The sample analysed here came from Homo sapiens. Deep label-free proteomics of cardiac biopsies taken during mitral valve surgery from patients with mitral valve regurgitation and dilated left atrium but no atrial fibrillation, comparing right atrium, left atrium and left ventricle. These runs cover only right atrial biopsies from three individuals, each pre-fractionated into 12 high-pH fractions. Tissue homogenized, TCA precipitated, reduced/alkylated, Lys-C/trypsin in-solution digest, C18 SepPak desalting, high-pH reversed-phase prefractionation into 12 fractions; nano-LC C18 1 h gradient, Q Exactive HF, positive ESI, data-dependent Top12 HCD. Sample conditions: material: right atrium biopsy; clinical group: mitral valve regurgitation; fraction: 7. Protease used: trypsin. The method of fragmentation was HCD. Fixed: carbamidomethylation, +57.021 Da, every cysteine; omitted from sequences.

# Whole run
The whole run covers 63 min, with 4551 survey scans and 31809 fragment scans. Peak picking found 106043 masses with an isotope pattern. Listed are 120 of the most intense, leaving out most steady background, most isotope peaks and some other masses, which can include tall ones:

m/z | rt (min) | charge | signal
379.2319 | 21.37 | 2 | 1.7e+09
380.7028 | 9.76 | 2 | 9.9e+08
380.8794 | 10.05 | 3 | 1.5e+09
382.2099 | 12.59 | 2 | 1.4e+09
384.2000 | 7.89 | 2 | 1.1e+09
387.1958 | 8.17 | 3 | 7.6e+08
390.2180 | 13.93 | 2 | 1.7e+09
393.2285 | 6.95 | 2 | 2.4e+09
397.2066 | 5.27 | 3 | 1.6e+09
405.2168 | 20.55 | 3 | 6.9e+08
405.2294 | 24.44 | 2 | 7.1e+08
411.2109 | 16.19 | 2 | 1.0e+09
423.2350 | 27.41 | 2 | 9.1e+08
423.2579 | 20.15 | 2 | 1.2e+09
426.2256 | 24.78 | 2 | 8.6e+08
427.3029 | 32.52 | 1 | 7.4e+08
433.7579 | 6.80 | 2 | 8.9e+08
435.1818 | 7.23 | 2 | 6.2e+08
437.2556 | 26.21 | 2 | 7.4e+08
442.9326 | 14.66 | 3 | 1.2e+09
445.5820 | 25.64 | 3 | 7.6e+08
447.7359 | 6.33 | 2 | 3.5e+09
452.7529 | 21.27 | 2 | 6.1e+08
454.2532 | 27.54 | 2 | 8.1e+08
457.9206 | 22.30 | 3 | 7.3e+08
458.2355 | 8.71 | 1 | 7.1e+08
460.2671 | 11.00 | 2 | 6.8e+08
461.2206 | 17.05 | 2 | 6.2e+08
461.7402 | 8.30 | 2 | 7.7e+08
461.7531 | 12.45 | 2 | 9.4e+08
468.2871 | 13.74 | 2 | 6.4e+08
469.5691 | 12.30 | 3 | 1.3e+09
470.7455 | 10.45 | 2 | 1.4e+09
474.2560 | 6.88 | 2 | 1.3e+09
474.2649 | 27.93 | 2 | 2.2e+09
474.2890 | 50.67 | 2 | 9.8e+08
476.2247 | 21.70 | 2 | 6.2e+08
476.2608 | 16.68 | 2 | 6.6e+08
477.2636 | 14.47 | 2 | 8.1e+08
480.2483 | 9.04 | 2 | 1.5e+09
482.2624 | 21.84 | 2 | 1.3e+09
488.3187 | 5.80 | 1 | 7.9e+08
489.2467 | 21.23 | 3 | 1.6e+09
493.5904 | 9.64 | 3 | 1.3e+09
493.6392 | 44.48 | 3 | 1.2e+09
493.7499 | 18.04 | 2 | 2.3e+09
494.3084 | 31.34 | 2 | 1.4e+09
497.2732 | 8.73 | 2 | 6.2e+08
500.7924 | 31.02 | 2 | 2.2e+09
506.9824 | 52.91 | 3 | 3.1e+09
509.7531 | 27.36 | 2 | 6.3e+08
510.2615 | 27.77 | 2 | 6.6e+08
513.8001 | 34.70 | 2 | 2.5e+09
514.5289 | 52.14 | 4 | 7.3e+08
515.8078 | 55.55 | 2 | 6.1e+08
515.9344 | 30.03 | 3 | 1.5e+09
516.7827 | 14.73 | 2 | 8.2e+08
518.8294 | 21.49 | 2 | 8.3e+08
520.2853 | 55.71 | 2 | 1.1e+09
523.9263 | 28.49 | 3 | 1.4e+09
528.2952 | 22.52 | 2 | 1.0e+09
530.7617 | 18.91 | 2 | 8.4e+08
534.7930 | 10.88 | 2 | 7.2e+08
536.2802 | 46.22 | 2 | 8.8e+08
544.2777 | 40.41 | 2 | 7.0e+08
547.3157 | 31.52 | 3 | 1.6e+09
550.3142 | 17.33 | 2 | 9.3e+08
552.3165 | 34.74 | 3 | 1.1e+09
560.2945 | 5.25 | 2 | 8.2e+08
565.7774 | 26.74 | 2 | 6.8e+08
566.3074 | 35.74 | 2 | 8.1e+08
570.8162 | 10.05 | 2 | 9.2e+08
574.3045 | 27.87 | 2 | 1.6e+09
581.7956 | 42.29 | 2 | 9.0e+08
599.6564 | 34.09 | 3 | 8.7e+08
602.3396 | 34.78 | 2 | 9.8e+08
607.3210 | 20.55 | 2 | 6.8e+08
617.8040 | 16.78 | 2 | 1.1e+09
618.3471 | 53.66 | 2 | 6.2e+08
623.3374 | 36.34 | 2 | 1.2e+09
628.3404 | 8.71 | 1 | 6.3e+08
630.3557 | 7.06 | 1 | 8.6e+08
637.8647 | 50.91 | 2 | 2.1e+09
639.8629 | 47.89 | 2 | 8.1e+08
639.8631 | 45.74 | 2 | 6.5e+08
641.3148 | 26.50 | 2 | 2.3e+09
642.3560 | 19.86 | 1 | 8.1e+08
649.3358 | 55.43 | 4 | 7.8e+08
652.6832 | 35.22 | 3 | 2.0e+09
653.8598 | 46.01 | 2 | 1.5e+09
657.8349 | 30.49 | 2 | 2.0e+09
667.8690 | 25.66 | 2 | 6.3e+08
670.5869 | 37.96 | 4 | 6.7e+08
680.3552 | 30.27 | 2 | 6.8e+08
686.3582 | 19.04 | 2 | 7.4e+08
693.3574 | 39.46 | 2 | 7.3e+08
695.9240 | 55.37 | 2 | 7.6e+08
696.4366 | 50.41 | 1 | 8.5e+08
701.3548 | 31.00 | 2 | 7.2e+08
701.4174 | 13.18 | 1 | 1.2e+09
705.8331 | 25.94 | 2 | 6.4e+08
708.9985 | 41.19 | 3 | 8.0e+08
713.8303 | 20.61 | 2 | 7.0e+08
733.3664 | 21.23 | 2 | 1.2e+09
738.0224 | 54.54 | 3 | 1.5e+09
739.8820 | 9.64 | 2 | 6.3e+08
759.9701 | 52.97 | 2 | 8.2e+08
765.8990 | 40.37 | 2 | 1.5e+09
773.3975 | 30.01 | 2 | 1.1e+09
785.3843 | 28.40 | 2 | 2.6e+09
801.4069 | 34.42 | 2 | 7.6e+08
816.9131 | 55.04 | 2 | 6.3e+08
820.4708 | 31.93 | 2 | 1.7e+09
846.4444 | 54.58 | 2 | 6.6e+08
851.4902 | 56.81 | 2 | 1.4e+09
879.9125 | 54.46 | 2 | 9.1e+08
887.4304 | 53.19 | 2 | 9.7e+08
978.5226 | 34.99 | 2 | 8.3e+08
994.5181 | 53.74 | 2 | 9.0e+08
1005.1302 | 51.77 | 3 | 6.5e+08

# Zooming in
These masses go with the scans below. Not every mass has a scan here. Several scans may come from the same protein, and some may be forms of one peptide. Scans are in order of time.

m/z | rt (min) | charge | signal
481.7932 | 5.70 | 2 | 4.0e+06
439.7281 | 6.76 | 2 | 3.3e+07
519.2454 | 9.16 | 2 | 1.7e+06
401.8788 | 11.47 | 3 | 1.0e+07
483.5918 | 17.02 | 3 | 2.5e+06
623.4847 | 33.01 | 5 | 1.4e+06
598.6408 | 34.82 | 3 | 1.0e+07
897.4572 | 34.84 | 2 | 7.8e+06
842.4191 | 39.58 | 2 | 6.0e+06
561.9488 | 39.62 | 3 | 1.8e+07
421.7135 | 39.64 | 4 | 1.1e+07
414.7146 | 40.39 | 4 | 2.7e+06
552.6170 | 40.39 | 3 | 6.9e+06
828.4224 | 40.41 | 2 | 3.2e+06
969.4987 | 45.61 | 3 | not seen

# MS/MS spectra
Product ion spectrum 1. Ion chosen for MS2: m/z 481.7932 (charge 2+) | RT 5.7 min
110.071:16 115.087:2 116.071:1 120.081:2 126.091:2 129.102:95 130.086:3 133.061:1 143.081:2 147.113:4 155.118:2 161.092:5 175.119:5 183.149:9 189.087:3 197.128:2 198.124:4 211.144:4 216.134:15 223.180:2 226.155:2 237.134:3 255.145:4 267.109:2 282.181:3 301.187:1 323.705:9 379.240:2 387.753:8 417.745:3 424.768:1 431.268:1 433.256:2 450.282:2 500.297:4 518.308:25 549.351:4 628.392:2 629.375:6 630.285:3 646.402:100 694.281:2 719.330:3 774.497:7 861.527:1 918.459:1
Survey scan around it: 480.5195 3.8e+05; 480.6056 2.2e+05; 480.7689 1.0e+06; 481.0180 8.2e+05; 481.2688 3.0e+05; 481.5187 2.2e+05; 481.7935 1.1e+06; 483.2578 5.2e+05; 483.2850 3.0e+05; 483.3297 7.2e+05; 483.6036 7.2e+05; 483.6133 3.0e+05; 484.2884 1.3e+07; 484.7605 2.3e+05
Interpretation: TSKPVFRK [high]
Matched peaks: 120.081 (Imm-F) | 129.102 (y1-H2O+) | 130.086 (y1-NH3+) | 147.113 (y1+) | 161.092 (a2+) | 189.087 (b2+) | 197.128 (int(PV)) | 198.124 (int(SK-H2O)) | 216.134 (int(SK)) | 226.155 (int(KP)) | 323.705 (y5++) | 379.240 (y6-NH3++) | 387.753 (y6++) | 431.268 (y7++) | 433.256 (y3-NH3+) | 450.282 (y3+) | 500.297 (int(PVFR)) | 549.351 (y4+) | 629.375 (y5-NH3+) | 646.402 (y5+) | 774.497 (y6+) | 861.527 (y7+)

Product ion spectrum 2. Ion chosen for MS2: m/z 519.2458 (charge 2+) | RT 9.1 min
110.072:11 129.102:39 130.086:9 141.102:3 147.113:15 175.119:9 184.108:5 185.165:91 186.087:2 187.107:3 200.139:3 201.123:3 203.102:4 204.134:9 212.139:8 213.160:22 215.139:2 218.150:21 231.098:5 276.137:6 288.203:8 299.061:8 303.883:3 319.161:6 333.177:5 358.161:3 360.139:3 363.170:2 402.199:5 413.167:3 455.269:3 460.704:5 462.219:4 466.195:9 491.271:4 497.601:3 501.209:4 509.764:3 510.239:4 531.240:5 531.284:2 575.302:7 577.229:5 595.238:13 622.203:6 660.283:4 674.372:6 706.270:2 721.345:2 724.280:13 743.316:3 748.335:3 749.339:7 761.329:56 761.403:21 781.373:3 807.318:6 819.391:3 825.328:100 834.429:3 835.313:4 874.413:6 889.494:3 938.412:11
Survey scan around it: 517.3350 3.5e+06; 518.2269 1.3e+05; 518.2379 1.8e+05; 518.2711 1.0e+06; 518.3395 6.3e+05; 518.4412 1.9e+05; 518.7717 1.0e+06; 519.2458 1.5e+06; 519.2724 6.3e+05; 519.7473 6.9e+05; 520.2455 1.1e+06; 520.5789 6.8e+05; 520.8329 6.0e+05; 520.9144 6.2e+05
Interpretation: VITEEM(+15.99)N(+0.98)GK [high]
Matched peaks: 129.102 (y1-H2O+) | 130.086 (y1-NH3+) | 147.113 (y1+) | 185.165 (a2+) | 187.107 (y2-NH3+) | 203.102 (int(TE-CO)) | 204.134 (y2+) | 213.160 (b2+) | 215.139 (int(IT)) | 231.098 (int(TE)) | 319.161 (y3+) | 360.139 (int(TEE)) | 402.199 (y4-CH4SO+) | 413.167 (y7++) | 460.704 (y8-H2O++) | 466.195 (y4+) | 510.239 (p-H2O++) | 531.240 (y5-CH4SO+) | 577.229 (y5-H2O+) | 595.238 (y5+) | 660.283 (y6-CH4SO+) | 706.270 (y6-H2O+) | 724.280 (y6+) | 761.329 (y7-CH4SO+) | 807.318 (y7-H2O+) | 825.328 (y7+) | 874.413 (y8-CH4SO+) | 938.412 (y8+)

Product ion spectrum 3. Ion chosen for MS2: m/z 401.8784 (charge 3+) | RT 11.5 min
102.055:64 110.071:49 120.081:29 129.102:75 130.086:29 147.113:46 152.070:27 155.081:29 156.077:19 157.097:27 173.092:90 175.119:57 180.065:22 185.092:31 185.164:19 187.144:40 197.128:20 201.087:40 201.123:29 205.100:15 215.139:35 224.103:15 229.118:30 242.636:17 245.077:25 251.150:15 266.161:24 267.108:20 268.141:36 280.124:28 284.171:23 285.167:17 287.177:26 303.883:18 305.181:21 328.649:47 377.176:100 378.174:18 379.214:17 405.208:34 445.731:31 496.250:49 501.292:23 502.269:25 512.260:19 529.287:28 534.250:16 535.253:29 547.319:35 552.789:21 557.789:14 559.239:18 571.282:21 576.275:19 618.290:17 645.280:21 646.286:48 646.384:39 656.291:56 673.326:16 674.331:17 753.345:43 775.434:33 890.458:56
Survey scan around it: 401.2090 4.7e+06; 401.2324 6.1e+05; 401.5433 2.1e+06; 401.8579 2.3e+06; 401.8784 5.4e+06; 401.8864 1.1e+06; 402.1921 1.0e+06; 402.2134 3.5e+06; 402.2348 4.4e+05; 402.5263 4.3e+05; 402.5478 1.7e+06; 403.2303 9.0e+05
Interpretation: AELDEVNKSAK [high]
Matched peaks: 102.055 (Imm-E) | 129.102 (y1-H2O+) | 130.086 (y1-NH3+) | 147.113 (y1+) | 173.092 (a2+) | 201.087 (b2+) | 201.123 (y2-NH3+) | 287.177 (y3-H2O+) | 305.181 (y3+) | 379.214 (y7-H2O++) | 445.731 (y8++) | 502.269 (y9++) | 547.319 (y5+) | 557.789 (y10-H2O++) | 646.384 (y6+) | 753.345 (b7-H2O+) | 775.434 (y7+) | 890.458 (y8+)

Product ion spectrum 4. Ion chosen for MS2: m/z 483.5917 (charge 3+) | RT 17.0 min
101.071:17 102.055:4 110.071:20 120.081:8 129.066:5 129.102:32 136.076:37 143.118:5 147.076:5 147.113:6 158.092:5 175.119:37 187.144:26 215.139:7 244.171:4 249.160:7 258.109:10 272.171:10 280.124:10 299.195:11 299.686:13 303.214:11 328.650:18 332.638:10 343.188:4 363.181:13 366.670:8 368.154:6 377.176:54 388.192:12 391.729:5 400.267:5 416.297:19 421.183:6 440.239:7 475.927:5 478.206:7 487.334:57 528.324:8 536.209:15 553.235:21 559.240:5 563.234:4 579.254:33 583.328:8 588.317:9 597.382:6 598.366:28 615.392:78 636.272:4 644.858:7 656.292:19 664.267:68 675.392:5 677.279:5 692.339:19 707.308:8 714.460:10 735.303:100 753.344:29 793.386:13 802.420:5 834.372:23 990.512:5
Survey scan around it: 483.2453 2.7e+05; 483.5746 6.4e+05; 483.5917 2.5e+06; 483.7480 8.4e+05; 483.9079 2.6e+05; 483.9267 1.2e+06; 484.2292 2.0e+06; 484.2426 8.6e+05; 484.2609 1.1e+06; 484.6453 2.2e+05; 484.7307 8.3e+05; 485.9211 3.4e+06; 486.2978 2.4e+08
Interpretation: (-17.03)-QATHDQAVQALKR [high]
Matched peaks: 101.071 (Imm-Q) | 110.071 (Imm-H) | 158.092 (y1-NH3+) | 175.119 (y1+) | 244.171 (y4++) | 299.686 (y5-NH3++) | 303.214 (y2+) | 332.638 (b6++) | 368.154 (b7++) | 416.297 (y3+) | 421.183 (b4+) | 487.334 (y4+) | 536.209 (b5+) | 583.328 (y10++) | 598.366 (y5-NH3+) | 615.392 (y5+) | 636.272 (a6+) | 664.267 (b6+) | 707.308 (a7+) | 714.460 (y6+) | 735.303 (b7+) | 834.372 (b8+)

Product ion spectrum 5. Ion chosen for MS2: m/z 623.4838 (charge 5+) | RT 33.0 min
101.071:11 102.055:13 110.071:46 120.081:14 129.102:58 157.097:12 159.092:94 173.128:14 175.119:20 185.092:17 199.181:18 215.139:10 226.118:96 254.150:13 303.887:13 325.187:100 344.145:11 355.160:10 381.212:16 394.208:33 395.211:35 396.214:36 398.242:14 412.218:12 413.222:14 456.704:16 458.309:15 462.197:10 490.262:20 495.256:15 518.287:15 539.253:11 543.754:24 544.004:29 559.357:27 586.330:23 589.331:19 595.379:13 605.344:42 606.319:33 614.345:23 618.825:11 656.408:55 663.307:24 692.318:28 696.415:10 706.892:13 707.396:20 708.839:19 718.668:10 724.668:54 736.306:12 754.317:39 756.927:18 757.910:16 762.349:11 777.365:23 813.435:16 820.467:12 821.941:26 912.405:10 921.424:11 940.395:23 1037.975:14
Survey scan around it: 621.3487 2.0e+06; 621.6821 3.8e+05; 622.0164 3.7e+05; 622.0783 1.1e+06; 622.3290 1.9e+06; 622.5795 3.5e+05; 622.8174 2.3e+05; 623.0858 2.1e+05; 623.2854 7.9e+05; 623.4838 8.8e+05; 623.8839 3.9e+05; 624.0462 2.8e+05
Interpretation: KYCSGTGWPSFSEAHGTSGSDESHTGILR picked at isotope +2 [fairly high]
Matched peaks: 102.055 (Imm-E) | 110.071 (Imm-H) | 120.081 (Imm-F) | 159.092 (Imm-W) | 175.119 (y1+) | 458.309 (y4+) | 559.357 (y5+) | 663.307 (y19+++) | 692.318 (y20+++) | 696.415 (y6+) | 708.839 (y14++) | 724.668 (y21+++) | 736.306 (b7-H2O+) | 754.317 (b7+) | 777.365 (y15++) | 912.405 (y18-NH3++) | 940.395 (b8+) | 1037.975 (y20++)

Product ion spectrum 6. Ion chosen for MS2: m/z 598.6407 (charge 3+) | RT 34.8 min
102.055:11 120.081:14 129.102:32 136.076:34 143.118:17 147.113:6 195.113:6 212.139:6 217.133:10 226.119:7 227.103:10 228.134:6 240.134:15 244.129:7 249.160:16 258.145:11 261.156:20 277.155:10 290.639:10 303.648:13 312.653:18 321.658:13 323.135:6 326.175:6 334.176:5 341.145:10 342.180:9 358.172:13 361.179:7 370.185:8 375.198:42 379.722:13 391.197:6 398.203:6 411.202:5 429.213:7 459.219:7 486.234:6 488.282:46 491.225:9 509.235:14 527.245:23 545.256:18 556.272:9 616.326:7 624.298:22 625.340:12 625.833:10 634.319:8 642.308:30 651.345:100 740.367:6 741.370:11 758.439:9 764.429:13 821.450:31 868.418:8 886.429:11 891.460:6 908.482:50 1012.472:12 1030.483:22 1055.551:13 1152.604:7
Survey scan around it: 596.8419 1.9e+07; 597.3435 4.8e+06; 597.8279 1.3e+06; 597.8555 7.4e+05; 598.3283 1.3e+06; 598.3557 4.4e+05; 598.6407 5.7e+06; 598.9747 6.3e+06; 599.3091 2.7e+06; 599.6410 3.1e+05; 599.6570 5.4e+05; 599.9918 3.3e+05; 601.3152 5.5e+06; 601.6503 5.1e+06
Interpretation: EKGTEPPFSGIYLNNK [high]
Matched peaks: 102.055 (a1+) | 120.081 (Imm-F) | 129.102 (y1-H2O+) | 136.076 (Imm-Y) | 147.113 (y1+) | 195.113 (int(PP)) | 227.103 (int(EP)) | 228.134 (int(LN)) | 240.134 (b2-H2O+) | 244.129 (y2-NH3+) | 249.160 (int(IY-CO)) | 258.145 (b2+) | 261.156 (y2+) | 277.155 (int(IY)) | 312.653 (b6-H2O++) | 321.658 (b6++) | 326.175 (y5++) | 334.176 (int(GIY)) | 342.180 (int(PPF)) | 358.172 (y3-NH3+) | 361.179 (b7-H2O++) | 370.185 (b7++) | 375.198 (y3+) | 391.197 (int(YLN)) | 398.203 (b4-H2O+) | 429.213 (int(PPFS)) | 486.234 (int(PPFSG)) | 488.282 (y4+) | 527.245 (b5-H2O+) | 545.256 (b5+) | 616.326 (y11-H2O++) | 624.298 (b6-H2O+) | 634.319 (y5-NH3+) | 642.308 (b6+) | 651.345 (y5+) | 764.429 (y6+) | 821.450 (y7+) | 868.418 (b8-H2O+) | 886.429 (b8+) | 891.460 (y8-NH3+) | 908.482 (y8+) | 1012.472 (b10-H2O+) | 1030.483 (b10+) | 1055.551 (y9+) | 1152.604 (y10+)

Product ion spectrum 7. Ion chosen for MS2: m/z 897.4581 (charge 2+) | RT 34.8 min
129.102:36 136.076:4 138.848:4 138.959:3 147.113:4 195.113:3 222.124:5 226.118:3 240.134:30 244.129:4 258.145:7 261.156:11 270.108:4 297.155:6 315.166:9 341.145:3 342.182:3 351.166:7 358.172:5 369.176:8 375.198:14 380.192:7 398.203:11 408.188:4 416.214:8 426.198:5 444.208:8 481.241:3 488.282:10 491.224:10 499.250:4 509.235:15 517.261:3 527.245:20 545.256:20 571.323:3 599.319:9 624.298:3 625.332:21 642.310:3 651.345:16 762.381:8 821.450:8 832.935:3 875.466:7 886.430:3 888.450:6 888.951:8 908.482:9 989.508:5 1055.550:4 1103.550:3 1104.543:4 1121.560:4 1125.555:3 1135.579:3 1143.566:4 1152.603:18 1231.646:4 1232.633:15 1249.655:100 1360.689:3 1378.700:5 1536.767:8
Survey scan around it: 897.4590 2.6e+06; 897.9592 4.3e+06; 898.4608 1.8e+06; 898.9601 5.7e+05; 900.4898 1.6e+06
Same neutral mass as scan 6, at another charge and at about the same time. The peaks in common include that scan's y2+, y3+, y4+, y5+, y7+, y8+, y9+ and y10+.
Interpretation: EKGTEPPFSGIYLNNK [high]
Matched peaks: 129.102 (y1-H2O+) | 136.076 (Imm-Y) | 147.113 (y1+) | 195.113 (int(PP)) | 240.134 (b2-H2O+) | 244.129 (y2-NH3+) | 258.145 (b2+) | 261.156 (y2+) | 297.155 (b3-H2O+) | 315.166 (b3+) | 342.182 (int(PPF)) | 358.172 (y3-NH3+) | 375.198 (y3+) | 398.203 (b4-H2O+) | 416.214 (b4+) | 488.282 (y4+) | 517.261 (a5+) | 527.245 (b5-H2O+) | 545.256 (b5+) | 599.319 (int(PPFSGI)) | 624.298 (b6-H2O+) | 625.332 (y11++) | 642.310 (b6+) | 651.345 (y5+) | 821.450 (y7+) | 832.935 (y15++) | 886.430 (b8+) | 888.450 (p-H2O++) | 888.951 (p-NH3++) | 908.482 (y8+) | 1055.550 (y9+) | 1125.555 (b11-H2O+) | 1135.579 (y10-NH3+) | 1143.566 (b11+) | 1152.603 (y10+) | 1231.646 (y11-H2O+) | 1232.633 (y11-NH3+) | 1249.655 (y11+) | 1360.689 (y12-H2O+) | 1378.700 (y12+) | 1536.767 (y14+)

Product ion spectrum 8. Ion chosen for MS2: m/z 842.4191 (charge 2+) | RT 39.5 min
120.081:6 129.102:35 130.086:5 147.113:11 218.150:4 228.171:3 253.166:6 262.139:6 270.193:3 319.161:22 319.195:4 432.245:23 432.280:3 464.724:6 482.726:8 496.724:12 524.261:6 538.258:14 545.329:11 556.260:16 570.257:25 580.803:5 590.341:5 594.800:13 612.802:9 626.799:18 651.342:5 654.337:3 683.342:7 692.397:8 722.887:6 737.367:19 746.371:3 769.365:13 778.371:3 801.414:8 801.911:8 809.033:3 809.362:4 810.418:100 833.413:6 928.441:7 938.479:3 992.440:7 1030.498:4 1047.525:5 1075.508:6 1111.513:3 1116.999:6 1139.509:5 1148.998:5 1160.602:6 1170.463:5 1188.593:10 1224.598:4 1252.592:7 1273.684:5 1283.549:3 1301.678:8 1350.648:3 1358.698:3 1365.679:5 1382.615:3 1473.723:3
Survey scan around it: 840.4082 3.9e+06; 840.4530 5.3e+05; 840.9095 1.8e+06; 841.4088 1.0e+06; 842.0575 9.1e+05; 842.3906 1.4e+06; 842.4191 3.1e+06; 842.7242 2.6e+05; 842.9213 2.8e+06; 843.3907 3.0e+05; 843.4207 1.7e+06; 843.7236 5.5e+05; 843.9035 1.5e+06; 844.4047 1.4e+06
Interpretation: LRYGM(+15.99)W(+31.99)HFLLGDK [fairly high]
Matched peaks: 120.081 (Imm-F) | 129.102 (y1-H2O+) | 130.086 (y1-NH3+) | 147.113 (y1+) | 253.166 (b2-NH3+) | 262.139 (y2+) | 270.193 (b2+) | 319.161 (y3+) | 432.245 (y4+) | 496.724 (b7++) | 524.261 (y8++) | 545.329 (y5+) | 570.257 (b8++) | 626.799 (b9++) | 683.342 (b10++) | 692.397 (y6+) | 769.365 (b12++) | 810.418 (p-CH4SO++) | 833.413 (p-H2O++) | 928.441 (b7-CH4SO+) | 992.440 (b7+) | 1030.498 (y8-NH3+) | 1047.525 (y8+) | 1075.508 (b8-CH4SO+) | 1111.513 (a8+) | 1139.509 (b8+) | 1188.593 (b9-CH4SO+) | 1224.598 (a9+) | 1252.592 (b9+) | 1301.678 (b10-CH4SO+) | 1350.648 (y11-CH4SO+) | 1358.698 (b11-CH4SO+) | 1365.679 (b10+) | 1473.723 (b12-CH4SO+)

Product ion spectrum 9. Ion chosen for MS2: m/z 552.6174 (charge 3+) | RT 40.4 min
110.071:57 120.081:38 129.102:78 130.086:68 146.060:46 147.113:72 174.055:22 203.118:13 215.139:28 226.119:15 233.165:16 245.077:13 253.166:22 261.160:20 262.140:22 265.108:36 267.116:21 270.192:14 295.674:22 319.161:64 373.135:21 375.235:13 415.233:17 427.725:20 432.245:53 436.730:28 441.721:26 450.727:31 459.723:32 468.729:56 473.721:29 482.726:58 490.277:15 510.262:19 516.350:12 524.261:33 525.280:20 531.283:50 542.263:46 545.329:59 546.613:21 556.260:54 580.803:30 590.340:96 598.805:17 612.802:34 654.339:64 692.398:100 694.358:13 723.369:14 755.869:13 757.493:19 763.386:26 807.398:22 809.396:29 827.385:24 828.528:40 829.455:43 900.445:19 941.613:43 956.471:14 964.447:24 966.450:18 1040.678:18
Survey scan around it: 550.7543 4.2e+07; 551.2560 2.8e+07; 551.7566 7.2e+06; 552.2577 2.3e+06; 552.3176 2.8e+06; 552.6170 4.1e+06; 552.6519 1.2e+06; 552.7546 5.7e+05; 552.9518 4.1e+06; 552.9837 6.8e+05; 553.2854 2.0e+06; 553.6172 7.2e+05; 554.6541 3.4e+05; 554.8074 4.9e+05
Against scan 8, this peptide measures about 27.99 Da lighter. The peaks in common include scan 8's b2+, y1+, y2+, y3+, y4+, y5+ and y6+. Shifted by that mass, divided by the ion's charge: that scan's b7+ to 964.447, b7++ to 482.726, b8++ to 556.260, b9++ to 612.802.
Interpretation: LRYGM(+15.99)W(+3.99)HFLLGDK [fairly high]
Matched peaks: 110.071 (Imm-H) | 120.081 (Imm-F) | 129.102 (y1-H2O+) | 130.086 (y1-NH3+) | 147.113 (y1+) | 233.165 (int(FL-CO)) | 253.166 (b2-NH3+) | 261.160 (int(FL)) | 262.140 (y2+) | 270.192 (b2+) | 319.161 (y3+) | 415.233 (y7++) | 432.245 (y4+) | 473.721 (b7-H2O++) | 482.726 (b7++) | 490.277 (b4+) | 531.283 (p-CH4SO+++) | 545.329 (y5+) | 546.613 (p-H2O+++) | 556.260 (b8++) | 612.802 (b9++) | 692.398 (y6+) | 763.386 (b6-CH4SO+) | 827.385 (b6+) | 829.455 (y7+) | 900.445 (b7-CH4SO+) | 964.447 (b7+)

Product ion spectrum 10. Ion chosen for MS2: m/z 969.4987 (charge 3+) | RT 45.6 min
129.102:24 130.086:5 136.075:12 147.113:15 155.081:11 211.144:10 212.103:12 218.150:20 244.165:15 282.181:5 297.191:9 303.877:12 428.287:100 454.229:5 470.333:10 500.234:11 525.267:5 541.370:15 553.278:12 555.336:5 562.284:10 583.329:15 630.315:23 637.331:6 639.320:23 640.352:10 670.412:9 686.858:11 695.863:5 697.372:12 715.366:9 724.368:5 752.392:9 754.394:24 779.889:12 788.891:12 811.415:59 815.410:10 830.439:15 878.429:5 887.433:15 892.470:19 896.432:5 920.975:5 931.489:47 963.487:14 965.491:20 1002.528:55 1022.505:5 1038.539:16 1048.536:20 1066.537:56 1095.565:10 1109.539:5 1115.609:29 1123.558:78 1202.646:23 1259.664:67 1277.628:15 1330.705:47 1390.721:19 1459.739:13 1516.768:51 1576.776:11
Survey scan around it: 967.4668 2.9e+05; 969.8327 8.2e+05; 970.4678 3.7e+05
Interpretation: AVRGQAGGGGPGTGPGLGEAGSLATCELPLAK [high]
Matched peaks: 129.102 (y1-H2O+) | 130.086 (y1-NH3+) | 147.113 (y1+) | 155.081 (int(GP)) | 211.144 (int(LP)) | 212.103 (int(GGP)) | 218.150 (y2+) | 282.181 (int(PLA)) | 428.287 (y4+) | 454.229 (int(PGLGE)) | 525.267 (int(PGLGEA)) | 541.370 (y5+) | 553.278 (b14-H2O++) | 555.336 (a6+) | 562.284 (b14++) | 583.329 (b6+) | 630.315 (b16-H2O++) | 639.320 (b16++) | 640.352 (b7+) | 670.412 (y6+) | 686.858 (b17-H2O++) | 695.863 (b17++) | 697.372 (b8+) | 715.366 (b18-H2O++) | 724.368 (b18++) | 754.394 (b9+) | 779.889 (b19-H2O++) | 788.891 (b19++) | 811.415 (b10+) | 815.410 (b20-H2O++) | 830.439 (y7+) | 887.433 (b22-H2O++) | 892.470 (y18++) | 896.432 (b22++) | 920.975 (y19++) | 931.489 (y8+) | 963.487 (p-H2O+++) | 965.491 (b12+) | 1002.528 (y9+) | 1038.539 (a13+) | 1048.536 (y22++) | 1066.537 (b13+) | 1095.565 (a14+) | 1115.609 (y10+) | 1123.558 (b14+) | 1202.646 (y11+) | 1259.664 (y12+) | 1277.628 (b16+) | 1330.705 (y13+) | 1390.721 (b17+) | 1459.739 (y14+) | 1516.768 (y15+) | 1576.776 (b19+)

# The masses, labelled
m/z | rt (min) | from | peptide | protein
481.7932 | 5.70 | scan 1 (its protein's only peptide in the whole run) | TSKPVFRK | TMEM126A (rests on one peptide)
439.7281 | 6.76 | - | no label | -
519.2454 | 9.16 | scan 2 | VITEEM(+15.99)N(+0.98)GK | EPB41L2
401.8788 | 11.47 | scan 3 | AELDEVNKSAK | LMNB2
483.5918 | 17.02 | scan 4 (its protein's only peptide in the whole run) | (-17.03)-QATHDQAVQALKR | SNTB2 (rests on one peptide)
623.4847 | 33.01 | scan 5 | KYCSGTGWPSFSEAHGTSGSDESHTGILR picked at isotope +2 | MSRB2
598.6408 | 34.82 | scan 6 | EKGTEPPFSGIYLNNK | MSRB2
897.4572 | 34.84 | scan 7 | EKGTEPPFSGIYLNNK | MSRB2
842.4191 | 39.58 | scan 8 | LRYGM(+15.99)W(+31.99)HFLLGDK | NDUFA10
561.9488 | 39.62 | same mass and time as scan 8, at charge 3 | LRYGM(+15.99)W(+31.99)HFLLGDK | NDUFA10
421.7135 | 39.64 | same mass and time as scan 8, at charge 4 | LRYGM(+15.99)W(+31.99)HFLLGDK | NDUFA10
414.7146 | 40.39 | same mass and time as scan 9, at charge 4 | LRYGM(+15.99)W(+3.99)HFLLGDK | NDUFA10
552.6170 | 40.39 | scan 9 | LRYGM(+15.99)W(+3.99)HFLLGDK | NDUFA10
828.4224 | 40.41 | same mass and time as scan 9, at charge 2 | LRYGM(+15.99)W(+3.99)HFLLGDK | NDUFA10
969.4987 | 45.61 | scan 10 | AVRGQAGGGGPGTGPGLGEAGSLATCELPLAK | MSRB2

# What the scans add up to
- Scans 5, 6, 7 and 10: 3 peptides of Methionine-R-sulfoxide reductase B2, mitochondrial (MSRB2, Q9Y3D2). These scans cover residues 20-51, 68-83 and 103-131 of its 182 residues.